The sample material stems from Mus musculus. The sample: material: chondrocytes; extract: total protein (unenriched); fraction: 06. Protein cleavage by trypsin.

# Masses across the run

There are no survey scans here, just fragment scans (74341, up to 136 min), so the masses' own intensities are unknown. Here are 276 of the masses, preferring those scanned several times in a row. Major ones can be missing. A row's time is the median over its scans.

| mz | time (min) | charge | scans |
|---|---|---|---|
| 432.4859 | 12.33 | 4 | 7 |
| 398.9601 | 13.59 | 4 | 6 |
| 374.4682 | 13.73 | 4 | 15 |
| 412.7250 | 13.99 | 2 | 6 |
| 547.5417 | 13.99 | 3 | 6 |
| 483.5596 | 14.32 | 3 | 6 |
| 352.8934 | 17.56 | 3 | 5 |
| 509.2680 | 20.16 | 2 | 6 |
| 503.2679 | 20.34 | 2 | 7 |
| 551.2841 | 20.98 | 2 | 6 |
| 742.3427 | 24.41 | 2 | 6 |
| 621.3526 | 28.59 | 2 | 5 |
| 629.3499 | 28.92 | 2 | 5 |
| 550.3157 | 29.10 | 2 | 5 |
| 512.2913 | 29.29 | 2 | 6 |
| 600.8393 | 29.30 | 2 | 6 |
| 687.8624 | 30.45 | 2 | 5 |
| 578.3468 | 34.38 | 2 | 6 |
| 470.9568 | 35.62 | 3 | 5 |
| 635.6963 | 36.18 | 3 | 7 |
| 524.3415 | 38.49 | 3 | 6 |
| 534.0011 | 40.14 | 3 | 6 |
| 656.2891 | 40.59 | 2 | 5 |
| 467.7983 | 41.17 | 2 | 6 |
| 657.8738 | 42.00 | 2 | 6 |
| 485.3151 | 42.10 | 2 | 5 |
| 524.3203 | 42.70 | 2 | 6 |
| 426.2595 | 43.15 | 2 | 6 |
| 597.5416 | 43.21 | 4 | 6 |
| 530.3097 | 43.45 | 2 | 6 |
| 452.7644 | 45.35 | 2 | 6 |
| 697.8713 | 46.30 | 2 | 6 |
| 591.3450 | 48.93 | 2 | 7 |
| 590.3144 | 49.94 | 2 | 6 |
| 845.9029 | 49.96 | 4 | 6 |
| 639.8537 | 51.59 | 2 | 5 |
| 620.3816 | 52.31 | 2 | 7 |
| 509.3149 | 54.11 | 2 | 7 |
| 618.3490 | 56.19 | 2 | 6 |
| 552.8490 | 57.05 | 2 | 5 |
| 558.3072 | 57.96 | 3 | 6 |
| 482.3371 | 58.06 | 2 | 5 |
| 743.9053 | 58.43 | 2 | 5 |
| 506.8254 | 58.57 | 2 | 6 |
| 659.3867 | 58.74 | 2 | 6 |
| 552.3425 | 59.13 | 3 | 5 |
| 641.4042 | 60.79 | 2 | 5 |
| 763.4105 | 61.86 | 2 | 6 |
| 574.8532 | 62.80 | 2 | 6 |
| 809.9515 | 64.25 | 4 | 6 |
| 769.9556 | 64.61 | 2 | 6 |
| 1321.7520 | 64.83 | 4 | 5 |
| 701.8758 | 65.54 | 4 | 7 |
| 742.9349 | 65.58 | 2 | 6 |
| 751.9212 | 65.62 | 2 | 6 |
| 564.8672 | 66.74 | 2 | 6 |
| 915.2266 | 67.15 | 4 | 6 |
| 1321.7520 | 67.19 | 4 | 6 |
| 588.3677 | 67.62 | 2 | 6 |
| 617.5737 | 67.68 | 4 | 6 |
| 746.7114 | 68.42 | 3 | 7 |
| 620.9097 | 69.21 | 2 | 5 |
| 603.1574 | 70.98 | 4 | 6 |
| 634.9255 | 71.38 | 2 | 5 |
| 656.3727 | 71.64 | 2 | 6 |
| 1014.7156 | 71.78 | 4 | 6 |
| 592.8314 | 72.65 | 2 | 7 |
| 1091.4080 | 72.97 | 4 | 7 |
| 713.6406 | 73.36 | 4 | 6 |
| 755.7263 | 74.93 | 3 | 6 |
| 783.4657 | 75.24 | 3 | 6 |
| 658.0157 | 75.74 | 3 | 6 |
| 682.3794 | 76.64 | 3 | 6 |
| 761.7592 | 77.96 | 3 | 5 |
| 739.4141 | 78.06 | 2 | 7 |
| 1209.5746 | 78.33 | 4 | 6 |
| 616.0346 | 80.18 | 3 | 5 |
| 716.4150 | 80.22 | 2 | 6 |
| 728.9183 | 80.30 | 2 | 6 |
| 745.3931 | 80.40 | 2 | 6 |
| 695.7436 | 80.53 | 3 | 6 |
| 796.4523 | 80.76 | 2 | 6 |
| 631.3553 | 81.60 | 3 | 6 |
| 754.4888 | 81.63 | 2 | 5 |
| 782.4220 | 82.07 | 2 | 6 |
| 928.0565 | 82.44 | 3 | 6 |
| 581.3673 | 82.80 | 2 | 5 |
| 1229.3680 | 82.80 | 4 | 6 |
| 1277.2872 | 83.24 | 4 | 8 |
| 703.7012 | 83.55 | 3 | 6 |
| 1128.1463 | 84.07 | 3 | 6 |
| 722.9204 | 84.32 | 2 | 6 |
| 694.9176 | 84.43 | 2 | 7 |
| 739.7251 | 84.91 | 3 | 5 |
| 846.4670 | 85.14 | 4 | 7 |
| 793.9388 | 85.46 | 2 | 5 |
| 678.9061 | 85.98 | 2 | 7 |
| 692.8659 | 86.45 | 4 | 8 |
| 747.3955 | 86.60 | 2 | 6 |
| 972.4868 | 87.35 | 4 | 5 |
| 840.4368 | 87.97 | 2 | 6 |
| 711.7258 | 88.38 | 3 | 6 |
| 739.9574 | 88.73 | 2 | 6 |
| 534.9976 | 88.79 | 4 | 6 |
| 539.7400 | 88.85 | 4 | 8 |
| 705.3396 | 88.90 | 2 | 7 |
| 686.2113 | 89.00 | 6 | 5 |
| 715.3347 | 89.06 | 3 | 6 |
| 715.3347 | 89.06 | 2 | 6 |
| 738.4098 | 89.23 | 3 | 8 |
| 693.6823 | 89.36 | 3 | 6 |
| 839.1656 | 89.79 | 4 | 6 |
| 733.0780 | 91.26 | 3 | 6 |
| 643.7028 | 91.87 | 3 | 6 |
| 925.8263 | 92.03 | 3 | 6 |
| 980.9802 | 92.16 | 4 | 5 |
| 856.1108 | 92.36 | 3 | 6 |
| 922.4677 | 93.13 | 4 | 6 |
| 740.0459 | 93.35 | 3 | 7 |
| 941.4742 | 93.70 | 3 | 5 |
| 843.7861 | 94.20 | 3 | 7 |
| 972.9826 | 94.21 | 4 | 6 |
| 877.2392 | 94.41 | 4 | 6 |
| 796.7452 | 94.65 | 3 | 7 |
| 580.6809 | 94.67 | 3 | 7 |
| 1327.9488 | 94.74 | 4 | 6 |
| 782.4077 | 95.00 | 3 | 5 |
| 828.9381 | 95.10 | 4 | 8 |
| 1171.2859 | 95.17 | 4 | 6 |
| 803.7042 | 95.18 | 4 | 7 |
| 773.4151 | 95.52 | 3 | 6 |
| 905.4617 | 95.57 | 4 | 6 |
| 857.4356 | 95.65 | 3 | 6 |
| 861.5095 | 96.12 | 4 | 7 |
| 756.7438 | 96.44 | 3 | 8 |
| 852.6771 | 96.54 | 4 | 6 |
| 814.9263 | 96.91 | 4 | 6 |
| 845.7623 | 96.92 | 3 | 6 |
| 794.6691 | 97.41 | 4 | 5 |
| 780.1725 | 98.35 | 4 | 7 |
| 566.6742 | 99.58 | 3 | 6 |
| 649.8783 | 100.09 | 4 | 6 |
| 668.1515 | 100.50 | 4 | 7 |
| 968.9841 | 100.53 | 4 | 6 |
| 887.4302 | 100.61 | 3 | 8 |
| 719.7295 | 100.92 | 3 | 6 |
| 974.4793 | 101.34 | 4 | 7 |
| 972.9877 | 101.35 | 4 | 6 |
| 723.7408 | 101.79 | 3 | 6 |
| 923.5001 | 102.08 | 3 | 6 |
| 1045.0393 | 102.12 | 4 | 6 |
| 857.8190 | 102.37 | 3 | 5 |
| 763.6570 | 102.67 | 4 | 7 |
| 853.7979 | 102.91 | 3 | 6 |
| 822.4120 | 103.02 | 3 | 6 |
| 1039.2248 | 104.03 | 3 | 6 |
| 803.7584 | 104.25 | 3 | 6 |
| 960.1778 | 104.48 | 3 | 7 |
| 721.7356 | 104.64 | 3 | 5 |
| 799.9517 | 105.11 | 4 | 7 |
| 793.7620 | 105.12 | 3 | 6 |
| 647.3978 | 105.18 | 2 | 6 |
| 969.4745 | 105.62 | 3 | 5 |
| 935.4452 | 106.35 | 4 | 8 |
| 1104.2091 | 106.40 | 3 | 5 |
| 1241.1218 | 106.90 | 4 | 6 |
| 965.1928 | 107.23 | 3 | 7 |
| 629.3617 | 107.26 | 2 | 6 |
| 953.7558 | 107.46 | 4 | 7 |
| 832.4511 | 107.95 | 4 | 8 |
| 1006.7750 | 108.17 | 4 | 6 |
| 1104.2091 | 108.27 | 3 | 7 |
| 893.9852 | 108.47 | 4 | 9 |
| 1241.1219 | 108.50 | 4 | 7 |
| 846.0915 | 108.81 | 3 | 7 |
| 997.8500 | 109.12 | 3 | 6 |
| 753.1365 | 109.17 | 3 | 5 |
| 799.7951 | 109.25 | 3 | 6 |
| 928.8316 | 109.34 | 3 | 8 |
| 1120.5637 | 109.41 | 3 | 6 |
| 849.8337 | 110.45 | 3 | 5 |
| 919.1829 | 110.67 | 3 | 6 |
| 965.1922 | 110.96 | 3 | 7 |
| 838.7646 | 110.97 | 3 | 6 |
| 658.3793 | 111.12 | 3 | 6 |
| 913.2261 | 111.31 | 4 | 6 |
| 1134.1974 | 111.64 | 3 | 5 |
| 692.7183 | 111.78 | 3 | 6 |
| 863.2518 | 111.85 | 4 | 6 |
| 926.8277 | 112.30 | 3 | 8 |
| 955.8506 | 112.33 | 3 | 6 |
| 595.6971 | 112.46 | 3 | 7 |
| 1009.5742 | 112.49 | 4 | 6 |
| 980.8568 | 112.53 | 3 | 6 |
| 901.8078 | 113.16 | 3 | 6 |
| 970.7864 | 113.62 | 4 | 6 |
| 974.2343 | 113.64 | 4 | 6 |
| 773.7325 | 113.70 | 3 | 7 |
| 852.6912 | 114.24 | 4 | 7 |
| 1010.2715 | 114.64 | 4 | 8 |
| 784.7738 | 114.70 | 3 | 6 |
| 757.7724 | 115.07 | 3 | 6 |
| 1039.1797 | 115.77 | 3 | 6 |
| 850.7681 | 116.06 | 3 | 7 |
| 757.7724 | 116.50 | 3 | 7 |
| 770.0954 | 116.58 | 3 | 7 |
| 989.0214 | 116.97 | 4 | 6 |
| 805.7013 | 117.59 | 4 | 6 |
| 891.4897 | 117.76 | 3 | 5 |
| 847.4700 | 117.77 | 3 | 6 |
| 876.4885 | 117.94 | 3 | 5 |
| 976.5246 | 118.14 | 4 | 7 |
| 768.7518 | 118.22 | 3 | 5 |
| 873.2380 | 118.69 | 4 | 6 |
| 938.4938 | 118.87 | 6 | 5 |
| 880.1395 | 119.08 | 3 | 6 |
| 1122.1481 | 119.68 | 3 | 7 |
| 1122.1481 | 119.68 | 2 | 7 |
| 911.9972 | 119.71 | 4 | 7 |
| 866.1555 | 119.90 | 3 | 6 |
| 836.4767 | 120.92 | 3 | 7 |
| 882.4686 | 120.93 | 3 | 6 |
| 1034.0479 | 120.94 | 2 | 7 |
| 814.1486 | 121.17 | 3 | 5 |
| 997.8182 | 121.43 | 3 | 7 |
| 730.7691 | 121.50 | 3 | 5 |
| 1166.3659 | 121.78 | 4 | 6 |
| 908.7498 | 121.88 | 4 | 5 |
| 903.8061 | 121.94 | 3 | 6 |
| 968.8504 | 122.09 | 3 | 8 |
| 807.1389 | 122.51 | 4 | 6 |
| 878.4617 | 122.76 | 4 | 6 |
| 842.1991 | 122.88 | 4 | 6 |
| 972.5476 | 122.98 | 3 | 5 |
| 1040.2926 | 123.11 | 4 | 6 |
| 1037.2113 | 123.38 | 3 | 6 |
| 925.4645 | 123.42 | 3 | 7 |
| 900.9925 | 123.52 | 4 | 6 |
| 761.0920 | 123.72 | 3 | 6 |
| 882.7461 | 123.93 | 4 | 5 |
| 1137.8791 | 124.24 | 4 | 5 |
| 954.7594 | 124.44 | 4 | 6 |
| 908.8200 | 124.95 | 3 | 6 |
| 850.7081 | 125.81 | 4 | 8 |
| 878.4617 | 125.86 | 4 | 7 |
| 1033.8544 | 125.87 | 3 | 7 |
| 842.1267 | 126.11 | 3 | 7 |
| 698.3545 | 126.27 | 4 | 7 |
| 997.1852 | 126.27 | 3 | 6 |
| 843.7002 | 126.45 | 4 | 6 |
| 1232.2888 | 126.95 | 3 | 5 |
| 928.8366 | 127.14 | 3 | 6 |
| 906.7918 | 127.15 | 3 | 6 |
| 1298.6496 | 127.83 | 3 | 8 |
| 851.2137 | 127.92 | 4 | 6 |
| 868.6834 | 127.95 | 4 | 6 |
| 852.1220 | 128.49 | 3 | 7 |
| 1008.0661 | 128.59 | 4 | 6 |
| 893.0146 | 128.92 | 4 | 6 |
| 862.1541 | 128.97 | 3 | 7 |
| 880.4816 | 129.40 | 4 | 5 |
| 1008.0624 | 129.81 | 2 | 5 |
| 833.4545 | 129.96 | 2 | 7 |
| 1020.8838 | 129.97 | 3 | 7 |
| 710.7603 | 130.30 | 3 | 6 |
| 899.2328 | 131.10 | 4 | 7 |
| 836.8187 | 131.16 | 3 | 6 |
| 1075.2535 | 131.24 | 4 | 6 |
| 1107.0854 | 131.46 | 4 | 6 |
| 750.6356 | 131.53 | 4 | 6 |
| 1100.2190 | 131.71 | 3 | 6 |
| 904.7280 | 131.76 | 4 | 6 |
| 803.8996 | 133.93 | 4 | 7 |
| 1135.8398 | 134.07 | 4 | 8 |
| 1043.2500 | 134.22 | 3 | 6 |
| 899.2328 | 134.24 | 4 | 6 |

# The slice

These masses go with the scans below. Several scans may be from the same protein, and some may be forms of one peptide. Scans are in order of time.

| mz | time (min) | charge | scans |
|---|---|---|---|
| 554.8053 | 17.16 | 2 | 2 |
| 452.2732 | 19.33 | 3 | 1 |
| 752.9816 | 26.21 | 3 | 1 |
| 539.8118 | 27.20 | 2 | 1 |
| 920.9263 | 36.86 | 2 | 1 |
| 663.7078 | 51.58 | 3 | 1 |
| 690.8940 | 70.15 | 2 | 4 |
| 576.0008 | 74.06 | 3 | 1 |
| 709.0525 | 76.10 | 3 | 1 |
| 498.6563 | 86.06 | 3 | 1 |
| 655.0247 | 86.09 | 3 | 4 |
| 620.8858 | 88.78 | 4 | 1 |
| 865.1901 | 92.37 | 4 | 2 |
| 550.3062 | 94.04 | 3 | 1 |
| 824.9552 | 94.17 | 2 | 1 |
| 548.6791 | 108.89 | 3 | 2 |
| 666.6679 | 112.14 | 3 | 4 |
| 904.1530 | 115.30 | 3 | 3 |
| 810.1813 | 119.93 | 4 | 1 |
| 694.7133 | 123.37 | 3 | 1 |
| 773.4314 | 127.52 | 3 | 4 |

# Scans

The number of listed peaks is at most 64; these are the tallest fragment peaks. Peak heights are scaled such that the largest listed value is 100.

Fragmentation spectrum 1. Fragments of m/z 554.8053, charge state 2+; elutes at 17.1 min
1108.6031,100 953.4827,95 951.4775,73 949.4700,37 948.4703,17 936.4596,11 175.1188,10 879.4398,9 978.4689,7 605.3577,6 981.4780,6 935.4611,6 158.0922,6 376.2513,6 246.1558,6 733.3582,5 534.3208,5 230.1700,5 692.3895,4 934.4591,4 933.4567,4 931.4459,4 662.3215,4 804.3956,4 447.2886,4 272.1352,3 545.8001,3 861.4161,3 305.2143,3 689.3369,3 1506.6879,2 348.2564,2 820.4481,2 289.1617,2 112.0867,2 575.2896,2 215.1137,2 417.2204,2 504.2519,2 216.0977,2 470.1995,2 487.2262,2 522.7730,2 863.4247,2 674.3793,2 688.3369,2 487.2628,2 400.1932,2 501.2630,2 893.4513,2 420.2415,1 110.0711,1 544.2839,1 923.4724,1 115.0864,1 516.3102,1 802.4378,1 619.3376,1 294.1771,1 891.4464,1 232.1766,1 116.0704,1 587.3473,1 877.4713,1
Identified fragments:
175.1188,y1
289.1617,y3
417.2204,y4
504.2519,y5
575.2896,y6
662.3215,y7
733.3582,y8
376.2513,b1
447.2886,b2
534.3208,b3
605.3577,b4
692.3895,b5
820.4481,b6
877.4713,b7
158.0922,y1-NH3
215.1137,y2-NH3
272.1352,y3-NH3
400.1932,y4-NH3
487.2262,y5-NH3
516.3102,b3-H2O
587.3473,b4-H2O
674.3793,b5-H2O
802.4378,b6-H2O
348.2564,a1
545.8001,precursor-H2O++
1108.6031,precursor
112.0867,imm(R-NH3)
305.2143,tag ion
Suggested sequence: [TMTpro]-AASASQGGR (confidence 99%)

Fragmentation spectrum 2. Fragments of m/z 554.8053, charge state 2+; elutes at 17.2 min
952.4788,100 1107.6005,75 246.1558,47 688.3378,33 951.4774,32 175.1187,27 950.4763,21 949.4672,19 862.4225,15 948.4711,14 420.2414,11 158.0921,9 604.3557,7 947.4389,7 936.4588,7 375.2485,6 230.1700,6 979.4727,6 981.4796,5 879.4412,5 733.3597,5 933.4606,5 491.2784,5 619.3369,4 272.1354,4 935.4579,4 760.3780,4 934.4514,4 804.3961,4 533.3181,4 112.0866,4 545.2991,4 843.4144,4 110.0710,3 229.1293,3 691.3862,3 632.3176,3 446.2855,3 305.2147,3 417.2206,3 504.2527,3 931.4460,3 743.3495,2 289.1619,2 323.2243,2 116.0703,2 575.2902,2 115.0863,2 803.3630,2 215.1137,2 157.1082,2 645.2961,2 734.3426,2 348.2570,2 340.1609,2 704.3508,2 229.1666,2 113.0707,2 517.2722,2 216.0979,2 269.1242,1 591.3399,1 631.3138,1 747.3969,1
Same precursor as scan 1 and at about the same time. The peaks in common include that scan's y1, y3, y4, y5, y6 and y8.
Identified fragments:
175.1187,y1
289.1619,y3
417.2206,y4
504.2527,y5
575.2902,y6
733.3597,y8
157.1082,y1-H2O
158.0921,y1-NH3
215.1137,y2-NH3
272.1354,y3-NH3
645.2961,y7-NH3
348.2570,a1
112.0866,imm(R-NH3)
305.2147,tag ion
Suggested sequence: [TMTpro]-AASASQGGR (confidence 90%)
Likely also present: [TMTpro]-DAQQDAR, 2+, precursor 554.29. Ions: y2 246.1558, b2 491.2784, b3 619.3369, y6 688.3378, b4 747.3969, b5 862.4225, b6 933.4606

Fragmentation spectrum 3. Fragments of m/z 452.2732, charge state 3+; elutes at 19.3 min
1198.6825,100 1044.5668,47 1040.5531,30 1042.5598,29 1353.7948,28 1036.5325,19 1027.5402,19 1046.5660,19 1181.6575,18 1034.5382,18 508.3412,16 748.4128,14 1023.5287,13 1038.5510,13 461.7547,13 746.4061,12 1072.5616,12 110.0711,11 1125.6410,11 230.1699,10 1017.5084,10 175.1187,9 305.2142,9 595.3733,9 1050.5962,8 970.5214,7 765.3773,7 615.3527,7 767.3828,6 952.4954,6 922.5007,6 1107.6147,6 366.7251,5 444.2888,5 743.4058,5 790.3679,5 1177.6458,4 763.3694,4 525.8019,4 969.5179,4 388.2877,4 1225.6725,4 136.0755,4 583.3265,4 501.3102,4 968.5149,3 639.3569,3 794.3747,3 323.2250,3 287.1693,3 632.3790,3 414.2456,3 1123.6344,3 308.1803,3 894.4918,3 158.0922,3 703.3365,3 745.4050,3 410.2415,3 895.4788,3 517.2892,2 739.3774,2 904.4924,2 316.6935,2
Identified fragments:
508.3412,y2
595.3733,y3
894.4918,y6
632.3790,b3
316.6935,b3++
904.4924,b6
501.3102,b2-NH3
615.3527,b3-NH3
308.1803,b3-NH3++
743.4058,b4-NH3
305.2142,tag ion
Suggested sequence: [TMTpro]-RGNQSGK[TMTpro] (confidence 90%)

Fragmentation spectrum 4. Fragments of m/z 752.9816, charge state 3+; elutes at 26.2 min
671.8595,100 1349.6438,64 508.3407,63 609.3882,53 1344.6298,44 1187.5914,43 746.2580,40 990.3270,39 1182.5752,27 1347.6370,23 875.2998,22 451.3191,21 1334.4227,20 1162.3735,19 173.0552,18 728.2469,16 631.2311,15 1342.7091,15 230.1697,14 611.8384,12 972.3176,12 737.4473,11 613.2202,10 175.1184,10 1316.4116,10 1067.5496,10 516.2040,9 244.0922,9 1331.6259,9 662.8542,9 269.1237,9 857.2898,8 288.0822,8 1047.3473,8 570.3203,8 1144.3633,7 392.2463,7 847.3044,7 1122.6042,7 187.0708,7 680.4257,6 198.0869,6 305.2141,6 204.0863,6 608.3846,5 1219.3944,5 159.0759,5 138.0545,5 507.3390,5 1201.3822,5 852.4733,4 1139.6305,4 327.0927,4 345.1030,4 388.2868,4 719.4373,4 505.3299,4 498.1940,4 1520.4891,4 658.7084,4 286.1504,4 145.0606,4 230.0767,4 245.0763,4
Identified fragments:
451.3191,y1
508.3407,y2
609.3882,y3
680.4257,y4
737.4473,y5
852.4733,y6
286.1504,b2
516.2040,b4
631.2311,b5
746.2580,b6
875.2998,b7
990.3270,b8
1047.3473,b9
1162.3735,b10
1219.3944,b11
1334.4227,b12
1520.4891,b14
719.4373,y5-H2O
269.1237,b2-NH3
498.1940,b4-H2O
613.2202,b5-H2O
728.2469,b6-H2O
857.2898,b7-H2O
972.3176,b8-H2O
1144.3633,b10-H2O
1201.3822,b11-H2O
1316.4116,b12-H2O
658.7084,b12-H2O++
847.3044,a7
145.0606,internal DG-CO
159.0759,internal TG
173.0552,internal DG
187.0708,internal DA
230.0767,internal GDG
244.0922,internal GDA
245.0763,internal DE
288.0822,internal DGD
345.1030,internal DGDG
305.2141,tag ion
Suggested sequence: ERDDDDEDGDGDADGATGK[TMTpro] (confidence 99%)

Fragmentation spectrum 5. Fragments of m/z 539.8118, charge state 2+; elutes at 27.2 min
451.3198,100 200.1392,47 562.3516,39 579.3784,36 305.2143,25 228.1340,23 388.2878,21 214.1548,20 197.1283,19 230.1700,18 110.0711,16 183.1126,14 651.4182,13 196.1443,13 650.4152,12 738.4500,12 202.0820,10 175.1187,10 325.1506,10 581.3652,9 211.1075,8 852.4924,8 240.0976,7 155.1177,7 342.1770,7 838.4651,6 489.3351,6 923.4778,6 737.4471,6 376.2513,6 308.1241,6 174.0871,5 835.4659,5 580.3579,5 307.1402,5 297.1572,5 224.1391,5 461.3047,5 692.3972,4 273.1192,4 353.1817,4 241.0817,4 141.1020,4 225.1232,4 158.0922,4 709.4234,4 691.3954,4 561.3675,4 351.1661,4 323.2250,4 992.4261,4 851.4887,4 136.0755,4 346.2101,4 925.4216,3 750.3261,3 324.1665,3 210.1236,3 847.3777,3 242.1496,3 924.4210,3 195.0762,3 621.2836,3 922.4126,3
Identified fragments:
451.3198,y1
579.3784,y2
650.4152,y3
737.4471,y4
851.4887,y5
228.1340,b2
342.1770,b3
561.3675,y2-H2O
562.3516,y2-NH3
210.1236,b2-H2O
211.1075,b2-NH3
324.1665,b3-H2O
325.1506,b3-NH3
200.1392,a2
174.0871,internal NS-CO
202.0820,internal NS
273.1192,internal NSA
305.2143,tag ion
Suggested sequence: NLNSAQK[TMTpro] (confidence 99%)

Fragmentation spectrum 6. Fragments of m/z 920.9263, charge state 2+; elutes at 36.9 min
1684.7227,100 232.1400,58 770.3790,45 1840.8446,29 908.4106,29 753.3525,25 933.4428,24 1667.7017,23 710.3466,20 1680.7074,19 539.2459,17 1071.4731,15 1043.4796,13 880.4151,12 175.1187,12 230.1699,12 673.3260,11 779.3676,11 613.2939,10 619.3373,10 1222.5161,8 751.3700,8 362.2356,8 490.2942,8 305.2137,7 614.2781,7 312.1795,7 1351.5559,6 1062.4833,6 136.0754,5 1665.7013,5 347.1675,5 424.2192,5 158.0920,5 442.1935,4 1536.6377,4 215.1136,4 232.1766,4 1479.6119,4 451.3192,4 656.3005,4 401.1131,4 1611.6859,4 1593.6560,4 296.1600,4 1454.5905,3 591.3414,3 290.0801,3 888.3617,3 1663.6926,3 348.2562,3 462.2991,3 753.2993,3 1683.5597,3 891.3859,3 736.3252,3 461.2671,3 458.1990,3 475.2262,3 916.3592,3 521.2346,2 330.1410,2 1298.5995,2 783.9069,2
Identified fragments:
175.1187,y1
232.1400,y2
347.1675,y3
475.2262,y4
673.3260,y6
770.3790,y7
933.4428,y8
1062.4833,y9
1222.5161,y10
1351.5559,y11
1479.6119,y12
362.2356,b1
490.2942,b2
619.3373,b3
779.3676,b4
908.4106,b5
1071.4731,b6
158.0920,y1-NH3
215.1136,y2-NH3
330.1410,y3-NH3
458.1990,y4-NH3
656.3005,y6-NH3
753.3525,y7-NH3
891.3859,b5-NH3
462.2991,a2
591.3414,a3
751.3700,a4
880.4151,a5
1043.4796,a6
1840.8446,precursor
290.0801,internal EC[Carbamidomethyl]
296.1600,internal PPT
424.2192,internal PPTQ
442.1935,internal PTQD
539.2459,internal PPTQD
136.0754,imm(Y)
305.2137,tag ion
Suggested sequence: [TMTpro]-GQEC[Carbamidomethyl]EYPPTQDGR (confidence 99%)

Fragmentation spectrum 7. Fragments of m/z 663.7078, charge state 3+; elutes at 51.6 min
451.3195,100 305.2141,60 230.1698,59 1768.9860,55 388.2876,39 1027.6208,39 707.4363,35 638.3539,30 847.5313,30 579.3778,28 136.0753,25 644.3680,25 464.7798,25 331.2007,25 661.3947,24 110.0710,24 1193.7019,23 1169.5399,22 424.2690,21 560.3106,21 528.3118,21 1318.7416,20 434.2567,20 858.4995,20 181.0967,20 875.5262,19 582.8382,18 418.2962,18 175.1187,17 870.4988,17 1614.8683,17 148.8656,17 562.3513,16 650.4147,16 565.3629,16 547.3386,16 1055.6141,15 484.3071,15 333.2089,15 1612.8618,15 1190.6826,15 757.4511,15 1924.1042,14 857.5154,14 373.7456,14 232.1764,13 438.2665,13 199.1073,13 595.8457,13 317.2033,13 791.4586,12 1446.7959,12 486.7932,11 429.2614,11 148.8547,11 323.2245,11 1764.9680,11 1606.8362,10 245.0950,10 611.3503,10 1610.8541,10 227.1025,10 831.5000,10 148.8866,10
Identified fragments:
451.3195,y1
579.3778,y2
650.4147,y3
707.4363,y4
870.4988,y5
661.3947,b3
331.2007,b3++
875.5262,b5
438.2665,b5++
486.7932,b6++
560.3106,b7++
562.3513,y2-NH3
644.3680,b3-NH3
757.4511,b4-NH3
857.5154,b5-H2O
858.4995,b5-NH3
429.2614,b5-H2O++
1055.6141,b7-CH4SO
847.5313,a5
136.0753,imm(Y)
305.2141,tag ion
Suggested sequence: [TMTpro]-RAEITPM[Oxidation]YGAQK[TMTpro] (confidence 99%)

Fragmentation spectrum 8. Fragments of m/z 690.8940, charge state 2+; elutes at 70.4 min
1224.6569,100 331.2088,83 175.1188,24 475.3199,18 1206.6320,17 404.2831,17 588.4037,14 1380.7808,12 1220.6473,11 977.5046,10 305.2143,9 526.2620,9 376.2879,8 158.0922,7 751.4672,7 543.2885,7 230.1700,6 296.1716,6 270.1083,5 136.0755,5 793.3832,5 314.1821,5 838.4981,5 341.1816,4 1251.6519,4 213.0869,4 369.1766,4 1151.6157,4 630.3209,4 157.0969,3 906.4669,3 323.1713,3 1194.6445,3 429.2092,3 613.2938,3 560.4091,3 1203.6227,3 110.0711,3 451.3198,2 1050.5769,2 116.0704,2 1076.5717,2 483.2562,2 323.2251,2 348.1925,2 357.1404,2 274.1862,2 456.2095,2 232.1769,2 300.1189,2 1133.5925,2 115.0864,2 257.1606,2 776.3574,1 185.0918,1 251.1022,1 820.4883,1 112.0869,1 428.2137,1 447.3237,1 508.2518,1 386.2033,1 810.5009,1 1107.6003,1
Identified fragments:
175.1188,y1
274.1862,y2
331.2088,y3
543.2885,y5
630.3209,y6
793.3832,y7
906.4669,y8
977.5046,y9
404.2831,b1
475.3199,b2
588.4037,b3
751.4672,b4
838.4981,b5
1050.5769,b7
1107.6003,b8
158.0922,y1-NH3
257.1606,y2-NH3
314.1821,y3-NH3
429.2092,y4-NH3
526.2620,y5-NH3
613.2938,y6-NH3
776.3574,y7-NH3
820.4883,b5-H2O
376.2879,a1
447.3237,a2
560.4091,a3
810.5009,a5
1380.7808,precursor
157.0969,internal GV
185.0918,internal SP
213.0869,internal PD
251.1022,internal YS
270.1083,internal PDG
300.1189,internal SPD
348.1925,internal AIY
357.1404,internal SPDG
369.1766,internal PDGV
112.0869,imm(R-NH3)
136.0755,imm(Y)
305.2143,tag ion
Suggested sequence: [TMTpro]-VAIYSPDGVR (confidence 99%)

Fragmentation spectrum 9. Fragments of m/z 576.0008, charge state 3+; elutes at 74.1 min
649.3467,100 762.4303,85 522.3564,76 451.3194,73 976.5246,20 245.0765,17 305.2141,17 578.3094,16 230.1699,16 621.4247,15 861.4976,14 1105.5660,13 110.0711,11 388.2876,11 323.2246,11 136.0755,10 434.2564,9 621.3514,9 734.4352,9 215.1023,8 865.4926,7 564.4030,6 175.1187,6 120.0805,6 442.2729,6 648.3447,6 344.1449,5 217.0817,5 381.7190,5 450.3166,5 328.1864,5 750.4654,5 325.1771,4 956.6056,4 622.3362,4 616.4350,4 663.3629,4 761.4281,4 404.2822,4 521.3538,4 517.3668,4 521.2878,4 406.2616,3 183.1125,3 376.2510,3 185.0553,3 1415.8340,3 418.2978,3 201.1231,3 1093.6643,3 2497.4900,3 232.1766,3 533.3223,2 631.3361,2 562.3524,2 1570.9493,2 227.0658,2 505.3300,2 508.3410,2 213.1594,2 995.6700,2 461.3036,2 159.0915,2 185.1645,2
Identified fragments:
451.3194,y1
522.3564,y2
621.4247,y3
750.4654,y4
865.4926,y5
434.2564,b1
521.2878,b2
578.3094,b3
649.3467,b4
762.4303,b5
861.4976,b6
976.5246,b7
1105.5660,b8
505.3300,y2-NH3
631.3361,b4-H2O
406.2616,a1
621.3514,a4
734.4352,a5
185.1645,internal LV-CO
213.1594,internal LV
215.1023,internal VD
217.0817,internal DE-CO
227.0658,internal DE-H2O
245.0765,internal DE
328.1864,internal LVD
344.1449,internal VDE
305.2141,tag ion
Suggested sequence: [TMTpro]-ESGALVDEVAK[TMTpro] (confidence 99%)

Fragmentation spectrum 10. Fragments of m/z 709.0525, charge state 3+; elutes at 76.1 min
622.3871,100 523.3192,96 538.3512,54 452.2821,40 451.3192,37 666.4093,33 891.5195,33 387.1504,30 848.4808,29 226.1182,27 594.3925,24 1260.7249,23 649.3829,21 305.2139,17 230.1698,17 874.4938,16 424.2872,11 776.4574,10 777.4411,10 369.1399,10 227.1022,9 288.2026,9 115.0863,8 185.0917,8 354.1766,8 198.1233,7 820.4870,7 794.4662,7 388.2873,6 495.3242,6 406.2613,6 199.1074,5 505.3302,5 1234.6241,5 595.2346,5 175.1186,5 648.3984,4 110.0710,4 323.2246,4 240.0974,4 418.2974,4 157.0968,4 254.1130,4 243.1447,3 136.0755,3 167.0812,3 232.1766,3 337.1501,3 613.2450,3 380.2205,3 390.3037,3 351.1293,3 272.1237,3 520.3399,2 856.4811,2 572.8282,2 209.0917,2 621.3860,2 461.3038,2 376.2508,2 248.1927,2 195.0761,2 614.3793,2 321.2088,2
Identified fragments:
451.3192,y1
538.3512,y2
666.4093,y3
794.4662,y4
891.5195,y5
452.2821,b1
523.3192,b2
622.3871,b3
848.4808,b5
1234.6241,b9
520.3399,y2-H2O
648.3984,y3-H2O
649.3829,y3-NH3
776.4574,y4-H2O
777.4411,y4-NH3
874.4938,y5-NH3
424.2872,a1
495.3242,a2
594.3925,a3
820.4870,a5
157.0968,internal PS-CO
167.0812,internal PS-H2O
185.0917,internal PS
198.1233,internal PQ-CO
199.1074,internal PE-CO
209.0917,internal PE-H2O
226.1182,internal PQ
227.1022,internal PE
254.1130,internal PSS-H2O
272.1237,internal PSS
354.1766,internal PQQ
387.1504,internal PSSD
613.2450,internal PEPSSD
305.2139,tag ion
Suggested sequence: [TMTpro]-FAVPEPSSDPQQSK[TMTpro] (confidence 99%)

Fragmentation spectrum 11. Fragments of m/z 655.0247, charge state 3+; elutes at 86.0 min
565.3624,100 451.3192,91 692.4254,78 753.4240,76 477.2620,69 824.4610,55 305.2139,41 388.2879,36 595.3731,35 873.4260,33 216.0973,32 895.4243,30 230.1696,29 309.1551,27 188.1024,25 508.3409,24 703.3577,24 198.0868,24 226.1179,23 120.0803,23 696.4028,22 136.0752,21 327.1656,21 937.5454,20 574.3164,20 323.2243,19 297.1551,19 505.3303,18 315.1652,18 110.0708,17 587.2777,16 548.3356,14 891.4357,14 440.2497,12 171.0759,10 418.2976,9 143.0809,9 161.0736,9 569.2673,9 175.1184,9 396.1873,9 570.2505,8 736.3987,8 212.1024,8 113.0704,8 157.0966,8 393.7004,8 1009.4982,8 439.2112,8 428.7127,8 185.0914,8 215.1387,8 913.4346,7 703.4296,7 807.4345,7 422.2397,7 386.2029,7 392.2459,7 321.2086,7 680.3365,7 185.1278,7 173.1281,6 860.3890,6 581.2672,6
Identified fragments:
451.3192,y1
565.3624,y2
696.4028,y3
753.4240,y4
824.4610,y5
937.5454,y6
216.0973,b2
315.1652,b3
386.2029,b4
587.2777,b6
913.4346,b9
548.3356,y2-NH3
736.3987,y4-NH3
807.4345,y5-NH3
198.0868,b2-H2O
297.1551,b3-H2O
569.2673,b6-H2O
570.2505,b6-NH3
895.4243,b9-H2O
1009.4982,b10-NH3
188.1024,a2
157.0966,internal SP-CO
185.0914,internal SP
185.1278,internal LA
215.1387,internal TL
226.1179,internal PQ
309.1551,internal PQT-H2O
327.1656,internal PQT
440.2497,internal PQTL
305.2139,tag ion
Suggested sequence: NTVANSPQTLLAGMNK[TMTpro] (confidence 99%)

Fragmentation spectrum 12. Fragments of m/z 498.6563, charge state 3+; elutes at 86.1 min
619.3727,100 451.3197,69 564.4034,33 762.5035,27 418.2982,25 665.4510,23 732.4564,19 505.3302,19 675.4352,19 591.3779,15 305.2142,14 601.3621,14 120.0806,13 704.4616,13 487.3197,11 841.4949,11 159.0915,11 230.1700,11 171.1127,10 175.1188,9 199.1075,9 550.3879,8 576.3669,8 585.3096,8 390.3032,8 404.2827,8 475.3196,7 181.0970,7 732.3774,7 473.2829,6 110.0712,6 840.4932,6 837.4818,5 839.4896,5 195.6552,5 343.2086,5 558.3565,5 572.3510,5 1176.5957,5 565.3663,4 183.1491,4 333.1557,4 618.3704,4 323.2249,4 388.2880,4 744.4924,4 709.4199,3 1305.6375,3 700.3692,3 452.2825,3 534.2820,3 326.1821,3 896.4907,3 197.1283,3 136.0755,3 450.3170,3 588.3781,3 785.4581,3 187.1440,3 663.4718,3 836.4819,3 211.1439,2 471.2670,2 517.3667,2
Identified fragments:
451.3197,y1
564.4034,y2
665.4510,y3
762.5035,y4
418.2982,b1
505.3302,b2
619.3727,b3
732.4564,b4
744.4924,y4-H2O
487.3197,b2-H2O
601.3621,b3-H2O
390.3032,a1
591.3779,a3
704.4616,a4
171.1127,internal PT-CO
181.0970,internal PT-H2O
183.1491,internal IP-CO
199.1075,internal PT
211.1439,internal IP
305.2142,tag ion
Suggested sequence: [TMTpro]-ISNIPTIK[TMTpro] (confidence 99%)

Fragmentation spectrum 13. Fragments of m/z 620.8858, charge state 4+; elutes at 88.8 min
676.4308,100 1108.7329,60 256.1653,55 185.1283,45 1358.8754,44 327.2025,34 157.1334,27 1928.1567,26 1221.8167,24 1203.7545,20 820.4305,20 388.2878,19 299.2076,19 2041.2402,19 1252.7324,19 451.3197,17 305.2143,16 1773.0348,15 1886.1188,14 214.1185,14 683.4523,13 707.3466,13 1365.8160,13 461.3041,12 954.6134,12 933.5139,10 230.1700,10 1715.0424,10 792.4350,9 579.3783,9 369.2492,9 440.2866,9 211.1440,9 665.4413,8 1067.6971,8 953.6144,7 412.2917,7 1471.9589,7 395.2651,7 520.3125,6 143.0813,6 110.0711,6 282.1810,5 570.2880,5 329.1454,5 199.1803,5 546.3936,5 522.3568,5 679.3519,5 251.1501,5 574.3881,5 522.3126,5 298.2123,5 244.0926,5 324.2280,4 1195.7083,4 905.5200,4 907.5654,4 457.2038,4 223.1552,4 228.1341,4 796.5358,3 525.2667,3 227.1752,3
Identified fragments:
451.3197,y1
522.3568,y2
579.3783,y3
676.4308,y4
1108.7329,y5
1221.8167,y6
1358.8754,y7
1471.9589,y8
1715.0424,y10
907.5654,y11++
1928.1567,y13
2041.2402,y14
185.1283,b2
256.1653,b3
327.2025,b4
440.2866,b5
157.1334,a2
299.2076,a4
412.2917,a5
143.0813,internal AA
199.1803,internal IL-CO
214.1185,internal AAA
223.1552,internal IH-CO
227.1752,internal IL
228.1341,internal LGG
244.0926,internal DQ
251.1501,internal IH
298.2123,internal AIL
329.1454,internal GGVD
369.2492,internal AAIL
546.3936,internal IK[TMTpro]
683.4523,internal HIK[TMTpro]
796.5358,internal IHIK[TMTpro]
110.0711,imm(H)
305.2143,tag ion
Suggested sequence: LAAAILGGVDQIHIK[TMTpro]PGAK[TMTpro] (confidence 99%)

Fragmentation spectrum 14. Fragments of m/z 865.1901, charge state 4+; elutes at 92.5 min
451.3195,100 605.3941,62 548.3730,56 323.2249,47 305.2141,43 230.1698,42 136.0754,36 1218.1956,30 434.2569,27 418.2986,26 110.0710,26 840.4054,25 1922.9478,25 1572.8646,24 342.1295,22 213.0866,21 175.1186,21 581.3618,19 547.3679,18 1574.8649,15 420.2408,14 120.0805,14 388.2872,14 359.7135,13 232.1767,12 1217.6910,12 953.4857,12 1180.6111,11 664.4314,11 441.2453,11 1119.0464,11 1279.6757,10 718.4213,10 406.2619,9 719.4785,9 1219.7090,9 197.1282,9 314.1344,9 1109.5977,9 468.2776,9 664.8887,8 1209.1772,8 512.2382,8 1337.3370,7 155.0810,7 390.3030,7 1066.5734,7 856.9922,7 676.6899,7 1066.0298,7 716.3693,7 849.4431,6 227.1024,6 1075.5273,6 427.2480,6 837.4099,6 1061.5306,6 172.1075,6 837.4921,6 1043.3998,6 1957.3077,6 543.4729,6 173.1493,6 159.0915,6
Identified fragments:
451.3195,y1
548.3730,y2
605.3941,y3
418.2986,b1
581.3618,b2
718.4213,b3
359.7135,b3++
441.2453,b4++
1109.5977,b6
1922.9478,b12
1066.0298,b14-H2O++
390.3030,a1
314.1344,internal PES
342.1295,internal PDE
512.2382,internal PDEIG
110.0710,imm(H)
136.0754,imm(Y)
159.0915,imm(W)
305.2141,tag ion
Suggested sequence: [TMTpro]-LYHYVEWRPMNEPESYPDEIGPK[TMTpro] (confidence 90%)
Likely also present: [TMTpro]-EYQDLLNVK[TMTpro], 2+, precursor 865.50. Ions: y3 664.4314, b4 840.4054, b5 953.4857, b6 1066.5734, b7 1180.6111

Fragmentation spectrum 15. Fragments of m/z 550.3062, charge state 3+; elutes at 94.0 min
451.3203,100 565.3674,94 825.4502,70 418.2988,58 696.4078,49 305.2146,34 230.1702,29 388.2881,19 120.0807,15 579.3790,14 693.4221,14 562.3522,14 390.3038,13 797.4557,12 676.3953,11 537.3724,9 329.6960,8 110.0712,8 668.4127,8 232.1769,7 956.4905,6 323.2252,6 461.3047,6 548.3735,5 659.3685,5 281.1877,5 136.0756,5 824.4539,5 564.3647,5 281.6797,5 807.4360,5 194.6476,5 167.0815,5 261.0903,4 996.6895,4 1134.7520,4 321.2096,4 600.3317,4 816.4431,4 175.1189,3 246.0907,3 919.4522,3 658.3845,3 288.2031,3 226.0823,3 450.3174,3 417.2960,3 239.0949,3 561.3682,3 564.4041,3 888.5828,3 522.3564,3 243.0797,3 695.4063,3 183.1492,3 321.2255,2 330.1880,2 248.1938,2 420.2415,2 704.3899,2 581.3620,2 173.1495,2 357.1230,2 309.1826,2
Identified fragments:
451.3203,y1
579.3790,y2
693.4221,y3
418.2988,b1
565.3674,b2
696.4078,b3
825.4502,b4
956.4905,b5
561.3682,y2-H2O
562.3522,y2-NH3
281.6797,y2-NH3++
676.3953,y3-NH3
807.4360,b4-H2O
390.3038,a1
537.3724,a2
668.4127,a3
797.4557,a4
243.0797,internal ME-H2O
246.0907,internal MN
261.0903,internal ME
120.0807,imm(F)
305.2146,tag ion
Suggested sequence: [TMTpro]-LFMEMNQK[TMTpro] (confidence 99%)

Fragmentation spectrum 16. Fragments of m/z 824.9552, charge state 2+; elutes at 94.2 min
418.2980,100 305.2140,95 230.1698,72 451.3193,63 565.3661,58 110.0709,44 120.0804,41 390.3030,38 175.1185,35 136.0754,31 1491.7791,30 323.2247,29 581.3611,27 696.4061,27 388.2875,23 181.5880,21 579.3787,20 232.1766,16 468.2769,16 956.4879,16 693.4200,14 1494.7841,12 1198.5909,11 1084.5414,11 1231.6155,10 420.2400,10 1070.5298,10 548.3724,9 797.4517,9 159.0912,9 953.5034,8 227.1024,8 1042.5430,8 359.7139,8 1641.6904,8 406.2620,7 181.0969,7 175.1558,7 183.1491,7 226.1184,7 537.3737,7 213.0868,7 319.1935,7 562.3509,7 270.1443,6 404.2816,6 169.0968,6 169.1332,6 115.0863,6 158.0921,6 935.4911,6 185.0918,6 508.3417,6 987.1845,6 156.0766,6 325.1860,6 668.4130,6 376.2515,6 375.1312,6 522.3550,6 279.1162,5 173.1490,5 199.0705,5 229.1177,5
Same neutral mass as scan 15, in a different charge state and at about the same time. Shared peaks include scan 15's b1, b2, b3, b5, y1, y2 and y3.
Identified fragments:
451.3193,y1
579.3787,y2
693.4200,y3
953.5034,y5
1084.5414,y6
1231.6155,y7
418.2980,b1
565.3661,b2
696.4061,b3
956.4879,b5
1070.5298,b6
1198.5909,b7
562.3509,y2-NH3
935.4911,y5-H2O
390.3030,a1
537.3737,a2
668.4130,a3
1042.5430,a6
279.1162,internal FM
375.1312,internal EMN
120.0804,imm(F)
305.2140,tag ion
Suggested sequence: [TMTpro]-LFMEMNQK[TMTpro] (confidence 99%)

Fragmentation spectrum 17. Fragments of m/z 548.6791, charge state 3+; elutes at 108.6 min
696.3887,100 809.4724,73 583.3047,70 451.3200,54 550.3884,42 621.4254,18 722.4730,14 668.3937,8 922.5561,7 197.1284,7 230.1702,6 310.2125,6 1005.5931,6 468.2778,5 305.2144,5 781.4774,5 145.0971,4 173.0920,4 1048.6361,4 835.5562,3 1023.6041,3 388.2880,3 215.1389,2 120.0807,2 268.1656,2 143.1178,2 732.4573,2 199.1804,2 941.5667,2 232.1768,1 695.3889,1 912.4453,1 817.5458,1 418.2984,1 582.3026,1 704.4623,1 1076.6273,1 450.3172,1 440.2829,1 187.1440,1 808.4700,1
Identified fragments:
451.3200,y1
550.3884,y2
621.4254,y3
722.4730,y4
835.5562,y5
468.2778,b1
583.3047,b2
696.3887,b3
809.4724,b4
922.5561,b5
1023.6041,b6
704.4623,y4-H2O
817.5458,y5-H2O
1005.5931,b6-H2O
1076.6273,b7-H2O
440.2829,a1
668.3937,a3
781.4774,a4
145.0971,internal TA-CO
173.0920,internal TA
187.1440,internal LT-CO
197.1284,internal LT-H2O
215.1389,internal LT
305.2144,tag ion
Suggested sequence: [TMTpro]-YDILLTAVK[TMTpro] (confidence 99%)

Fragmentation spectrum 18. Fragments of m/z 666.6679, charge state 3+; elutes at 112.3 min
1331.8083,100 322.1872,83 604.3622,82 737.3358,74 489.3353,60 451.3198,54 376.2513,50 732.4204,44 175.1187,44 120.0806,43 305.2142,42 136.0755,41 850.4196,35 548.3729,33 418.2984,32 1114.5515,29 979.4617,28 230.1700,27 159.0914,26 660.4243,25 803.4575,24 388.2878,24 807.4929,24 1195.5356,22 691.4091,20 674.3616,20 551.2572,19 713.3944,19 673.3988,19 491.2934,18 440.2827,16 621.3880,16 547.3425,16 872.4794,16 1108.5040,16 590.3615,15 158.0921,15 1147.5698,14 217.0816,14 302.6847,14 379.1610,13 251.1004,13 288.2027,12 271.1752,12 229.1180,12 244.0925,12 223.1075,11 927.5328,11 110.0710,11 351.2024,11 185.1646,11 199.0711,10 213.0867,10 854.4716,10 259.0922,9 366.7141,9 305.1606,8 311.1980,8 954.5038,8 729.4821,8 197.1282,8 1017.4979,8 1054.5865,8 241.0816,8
Identified fragments:
175.1187,y1
322.1872,y2
551.2572,y4
737.3358,y5
850.4196,y6
979.4617,y7
1108.5040,y8
1195.5356,y9
376.2513,b1
489.3353,b2
604.3622,b3
732.4204,b4
803.4575,b5
158.0921,y1-NH3
305.1606,y2-NH3
872.4794,b6-H2O
199.0711,internal SE-H2O
217.0816,internal SE
229.1180,internal LD
241.0816,internal EE-H2O
244.0925,internal DQ
259.0922,internal EE
120.0806,imm(F)
159.0914,imm(W)
305.2142,tag ion
Suggested sequence: [TMTpro]-ALDQASEEIWNDFR (confidence 99%)

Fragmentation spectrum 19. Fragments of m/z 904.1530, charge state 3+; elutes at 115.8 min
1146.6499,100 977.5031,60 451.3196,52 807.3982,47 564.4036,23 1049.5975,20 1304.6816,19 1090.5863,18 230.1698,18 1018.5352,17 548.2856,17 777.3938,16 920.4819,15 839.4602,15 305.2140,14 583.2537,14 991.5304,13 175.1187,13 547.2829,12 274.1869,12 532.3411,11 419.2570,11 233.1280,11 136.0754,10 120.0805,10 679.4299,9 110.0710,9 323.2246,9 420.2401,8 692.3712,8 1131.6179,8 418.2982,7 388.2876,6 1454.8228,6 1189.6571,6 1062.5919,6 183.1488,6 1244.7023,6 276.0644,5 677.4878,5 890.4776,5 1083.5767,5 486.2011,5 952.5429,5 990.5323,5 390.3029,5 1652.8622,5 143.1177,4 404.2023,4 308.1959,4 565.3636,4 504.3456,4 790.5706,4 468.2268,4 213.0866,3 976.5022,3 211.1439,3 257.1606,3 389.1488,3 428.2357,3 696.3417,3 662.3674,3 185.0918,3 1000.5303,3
Identified fragments:
451.3196,y1
564.4036,y2
679.4299,y3
839.4602,y4
952.5429,y5
1049.5975,y6
1146.6499,y7
419.2570,b1
532.3411,b2
692.3712,b3
807.3982,b4
920.4819,b5
977.5031,b6
1090.5863,b7
1189.6571,b8
1304.6816,b9
504.3456,a2
1062.5919,a7
183.1488,internal PL-CO
185.0918,internal DP-CO
211.1439,internal PL
213.0866,internal DP
276.0644,internal C[Carbamidomethyl]D
308.1959,internal PPL
389.1488,internal LC[Carbamidomethyl]D
468.2268,internal PPLC[Carbamidomethyl]
486.2011,internal PLC[Carbamidomethyl]D
583.2537,internal PPLC[Carbamidomethyl]D
696.3417,internal PPLC[Carbamidomethyl]DI
136.0754,imm(Y)
305.2140,tag ion
Suggested sequence: [TMTpro]-NLC[Carbamidomethyl]DLGIVDPYPPLC[Carbamidomethyl]DIK[TMTpro] (confidence 99%)
Likely also present: [TMTpro]-DLEDLQILIK[TMTpro], 2+, precursor 904.56. Ions: b3 662.3674, y3 677.4878, b4 777.3938, y4 790.5706, b5 890.4776, b6 1018.5352, b7 1131.6179, b8 1244.7023

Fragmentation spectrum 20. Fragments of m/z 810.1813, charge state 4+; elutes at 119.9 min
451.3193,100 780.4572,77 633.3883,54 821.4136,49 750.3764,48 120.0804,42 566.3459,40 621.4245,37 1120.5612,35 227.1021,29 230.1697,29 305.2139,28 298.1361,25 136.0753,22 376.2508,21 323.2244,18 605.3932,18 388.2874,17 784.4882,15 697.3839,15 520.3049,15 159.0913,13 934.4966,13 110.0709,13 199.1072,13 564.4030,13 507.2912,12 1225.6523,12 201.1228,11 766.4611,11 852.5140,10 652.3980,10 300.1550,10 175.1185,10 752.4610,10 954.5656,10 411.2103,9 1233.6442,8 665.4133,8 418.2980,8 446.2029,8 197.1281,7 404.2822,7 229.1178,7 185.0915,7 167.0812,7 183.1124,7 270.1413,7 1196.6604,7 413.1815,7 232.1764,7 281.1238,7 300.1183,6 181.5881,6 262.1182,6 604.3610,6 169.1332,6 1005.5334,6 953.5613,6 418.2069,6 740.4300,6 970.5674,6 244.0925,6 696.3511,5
Identified fragments:
451.3193,y1
566.3459,y2
665.4133,y3
766.4611,y4
520.3049,b3
633.3883,b4
780.4572,b5
1225.6523,b9
605.3932,a4
752.4610,a5
446.2029,internal FPSN
120.0804,imm(F)
305.2139,tag ion
Suggested sequence: [TMTpro]-GTGLFPSNFVTTDLSTEVETATVDK[TMTpro] (confidence 90%)

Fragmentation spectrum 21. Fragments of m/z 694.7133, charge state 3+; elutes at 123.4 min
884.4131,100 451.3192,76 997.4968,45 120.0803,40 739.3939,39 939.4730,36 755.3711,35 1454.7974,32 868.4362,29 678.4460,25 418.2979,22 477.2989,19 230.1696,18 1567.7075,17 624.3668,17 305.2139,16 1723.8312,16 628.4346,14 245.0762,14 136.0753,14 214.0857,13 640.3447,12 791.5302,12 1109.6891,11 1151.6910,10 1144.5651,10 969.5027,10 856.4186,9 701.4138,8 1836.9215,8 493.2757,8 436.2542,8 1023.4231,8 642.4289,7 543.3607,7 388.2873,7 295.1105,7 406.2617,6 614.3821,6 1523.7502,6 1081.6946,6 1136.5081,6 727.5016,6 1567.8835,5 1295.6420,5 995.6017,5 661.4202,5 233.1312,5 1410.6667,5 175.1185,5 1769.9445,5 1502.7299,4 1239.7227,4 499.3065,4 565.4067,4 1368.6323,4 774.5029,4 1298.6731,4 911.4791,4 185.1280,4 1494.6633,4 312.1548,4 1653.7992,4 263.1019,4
Identified fragments:
451.3192,y1
678.4460,y3
791.5302,y4
436.2542,b1
493.2757,b2
640.3447,b3
755.3711,b4
884.4131,b5
997.4968,b6
1144.5651,b7
661.4202,y3-NH3
774.5029,y4-NH3
856.4186,a5
969.5027,a6
245.0762,internal DE
263.1019,internal FD
295.1105,internal FM[Oxidation]
120.0803,imm(F)
305.2139,tag ion
Suggested sequence: [TMTpro]-MGFDEIFM[Oxidation]INLK[TMTpro] (confidence 99%)

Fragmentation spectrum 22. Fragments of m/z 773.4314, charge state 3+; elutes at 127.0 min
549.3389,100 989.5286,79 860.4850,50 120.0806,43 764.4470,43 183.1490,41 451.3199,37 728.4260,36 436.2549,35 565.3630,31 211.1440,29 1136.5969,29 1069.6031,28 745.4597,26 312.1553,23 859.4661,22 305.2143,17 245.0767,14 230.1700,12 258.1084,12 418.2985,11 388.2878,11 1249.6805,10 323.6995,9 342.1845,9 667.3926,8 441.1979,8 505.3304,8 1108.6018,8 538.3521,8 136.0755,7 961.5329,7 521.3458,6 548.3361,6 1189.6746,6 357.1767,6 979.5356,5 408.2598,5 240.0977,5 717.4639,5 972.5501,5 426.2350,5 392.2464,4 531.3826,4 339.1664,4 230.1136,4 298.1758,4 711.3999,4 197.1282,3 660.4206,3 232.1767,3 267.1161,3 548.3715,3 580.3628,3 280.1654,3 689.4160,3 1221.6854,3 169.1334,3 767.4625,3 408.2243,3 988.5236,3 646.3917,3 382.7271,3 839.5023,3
Identified fragments:
451.3199,y1
565.3630,y2
728.4260,y3
859.4661,y4
972.5501,y5
1069.6031,y6
436.2549,b1
549.3389,b2
646.3917,b3
745.4597,b4
860.4850,b5
989.5286,b6
1136.5969,b7
1249.6805,b8
548.3361,y2-NH3
711.3999,y3-NH3
408.2598,a1
521.3458,a2
717.4639,a4
961.5329,a6
1108.6018,a7
1221.6854,a8
169.1334,internal PV-CO
183.1490,internal LP-CO
197.1282,internal PV
211.1440,internal LP
245.0767,internal DE
312.1553,internal PVD
342.1845,internal PIM
441.1979,internal PVDE
120.0806,imm(F)
136.0755,imm(Y)
305.2143,tag ion
Suggested sequence: [TMTpro]-MLPVDEFLPIMYNK[TMTpro] (confidence 99%)

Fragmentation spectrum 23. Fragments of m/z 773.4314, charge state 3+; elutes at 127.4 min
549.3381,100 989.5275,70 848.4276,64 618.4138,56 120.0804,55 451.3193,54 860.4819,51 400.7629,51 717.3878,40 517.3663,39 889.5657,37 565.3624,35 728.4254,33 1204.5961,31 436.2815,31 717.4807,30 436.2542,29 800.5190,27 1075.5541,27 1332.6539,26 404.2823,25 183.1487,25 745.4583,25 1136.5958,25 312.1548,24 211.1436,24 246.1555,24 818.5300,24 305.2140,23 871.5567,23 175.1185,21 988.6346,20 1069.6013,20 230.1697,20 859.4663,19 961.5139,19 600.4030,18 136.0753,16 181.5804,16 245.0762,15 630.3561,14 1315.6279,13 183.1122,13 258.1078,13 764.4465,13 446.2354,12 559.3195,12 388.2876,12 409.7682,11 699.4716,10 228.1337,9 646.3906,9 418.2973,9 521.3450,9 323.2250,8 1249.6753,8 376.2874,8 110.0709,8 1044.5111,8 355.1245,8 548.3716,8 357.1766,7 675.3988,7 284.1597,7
Same precursor as scan 22 and at about the same time. Shared peaks include scan 22's b6, b7, b8, y1, y2, y3, y4 and y6.
Identified fragments:
451.3193,y1
565.3624,y2
728.4254,y3
859.4663,y4
1069.6013,y6
436.2542,b1
549.3381,b2
646.3906,b3
745.4583,b4
860.4819,b5
989.5275,b6
1136.5958,b7
1249.6753,b8
521.3450,a2
312.1548,internal PVD
120.0804,imm(F)
136.0753,imm(Y)
305.2140,tag ion
Suggested sequence: [TMTpro]-MLPVDEFLPIMYNK[TMTpro] (confidence 99%)

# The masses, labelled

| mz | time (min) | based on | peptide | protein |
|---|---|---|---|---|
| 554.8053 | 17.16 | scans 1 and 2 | [TMTpro]-AASASQGGR | Spcs2 |
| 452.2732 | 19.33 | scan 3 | [TMTpro]-RGNQSGK[TMTpro] | Fbl |
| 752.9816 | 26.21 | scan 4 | ERDDDDEDGDGDADGATGK[TMTpro] | Metap2 |
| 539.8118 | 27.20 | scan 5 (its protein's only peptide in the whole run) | NLNSAQK[TMTpro] | Eloa (rests on one peptide) |
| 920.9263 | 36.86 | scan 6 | [TMTpro]-GQEC[Carbamidomethyl]EYPPTQDGR | Metap2 |
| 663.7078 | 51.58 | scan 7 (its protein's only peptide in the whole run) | [TMTpro]-RAEITPM[Oxidation]YGAQK[TMTpro] | Ghitm (rests on one peptide) |
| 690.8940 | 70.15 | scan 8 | [TMTpro]-VAIYSPDGVR | Mcu |
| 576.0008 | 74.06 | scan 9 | [TMTpro]-ESGALVDEVAK[TMTpro] | Metap2 |
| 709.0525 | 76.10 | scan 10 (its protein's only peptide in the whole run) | [TMTpro]-FAVPEPSSDPQQSK[TMTpro] | Wdr36 (rests on one peptide) |
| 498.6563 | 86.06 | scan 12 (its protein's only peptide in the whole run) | [TMTpro]-ISNIPTIK[TMTpro] | Gsta4 (rests on one peptide) |
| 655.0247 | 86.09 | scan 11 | NTVANSPQTLLAGMNK[TMTpro] | Abce1 |
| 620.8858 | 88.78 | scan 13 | LAAAILGGVDQIHIK[TMTpro]PGAK[TMTpro] | Fbl |
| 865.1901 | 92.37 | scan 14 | [TMTpro]-LYHYVEWRPMNEPESYPDEIGPK[TMTpro] | Colgalt2 |
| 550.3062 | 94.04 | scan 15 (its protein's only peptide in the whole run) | [TMTpro]-LFMEMNQK[TMTpro] | Ppp2r5d (rests on one peptide) |
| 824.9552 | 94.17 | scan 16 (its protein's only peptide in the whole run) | [TMTpro]-LFMEMNQK[TMTpro] | Ppp2r5d (rests on one peptide) |
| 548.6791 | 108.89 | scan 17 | [TMTpro]-YDILLTAVK[TMTpro] | Metap2 |
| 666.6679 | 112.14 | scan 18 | [TMTpro]-ALDQASEEIWNDFR | Metap2 |
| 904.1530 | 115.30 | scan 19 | [TMTpro]-NLC[Carbamidomethyl]DLGIVDPYPPLC[Carbamidomethyl]DIK[TMTpro] | Metap2 |
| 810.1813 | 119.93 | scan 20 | [TMTpro]-GTGLFPSNFVTTDLSTEVETATVDK[TMTpro] | Stam2 |
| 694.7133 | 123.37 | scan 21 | [TMTpro]-MGFDEIFM[Oxidation]INLK[TMTpro] | Colgalt2 |
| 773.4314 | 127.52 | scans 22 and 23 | [TMTpro]-MLPVDEFLPIMYNK[TMTpro] | Colgalt2 |

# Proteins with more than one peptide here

- Scans 3 and 13: 2 peptides of rRNA 2'-O-methyltransferase fibrillarin (Fbl, P35550). These scans cover residues 84-90 and 150-168 of its 327 residues.
- Scans 4, 6, 9, 17, 18 and 19: 6 peptides of Methionine aminopeptidase 2 (Metap2, O08663). These scans cover residues 59-69, 80-98, 132-144, 157-170, 273-281 and 434-451 of its 478 residues.
- Scans 14, 21, 22 and 23: 3 peptides of Procollagen galactosyltransferase 2 (Colgalt2, Q6NVG7). These scans cover residues 111-133, 338-349 and 518-531 of its 625 residues.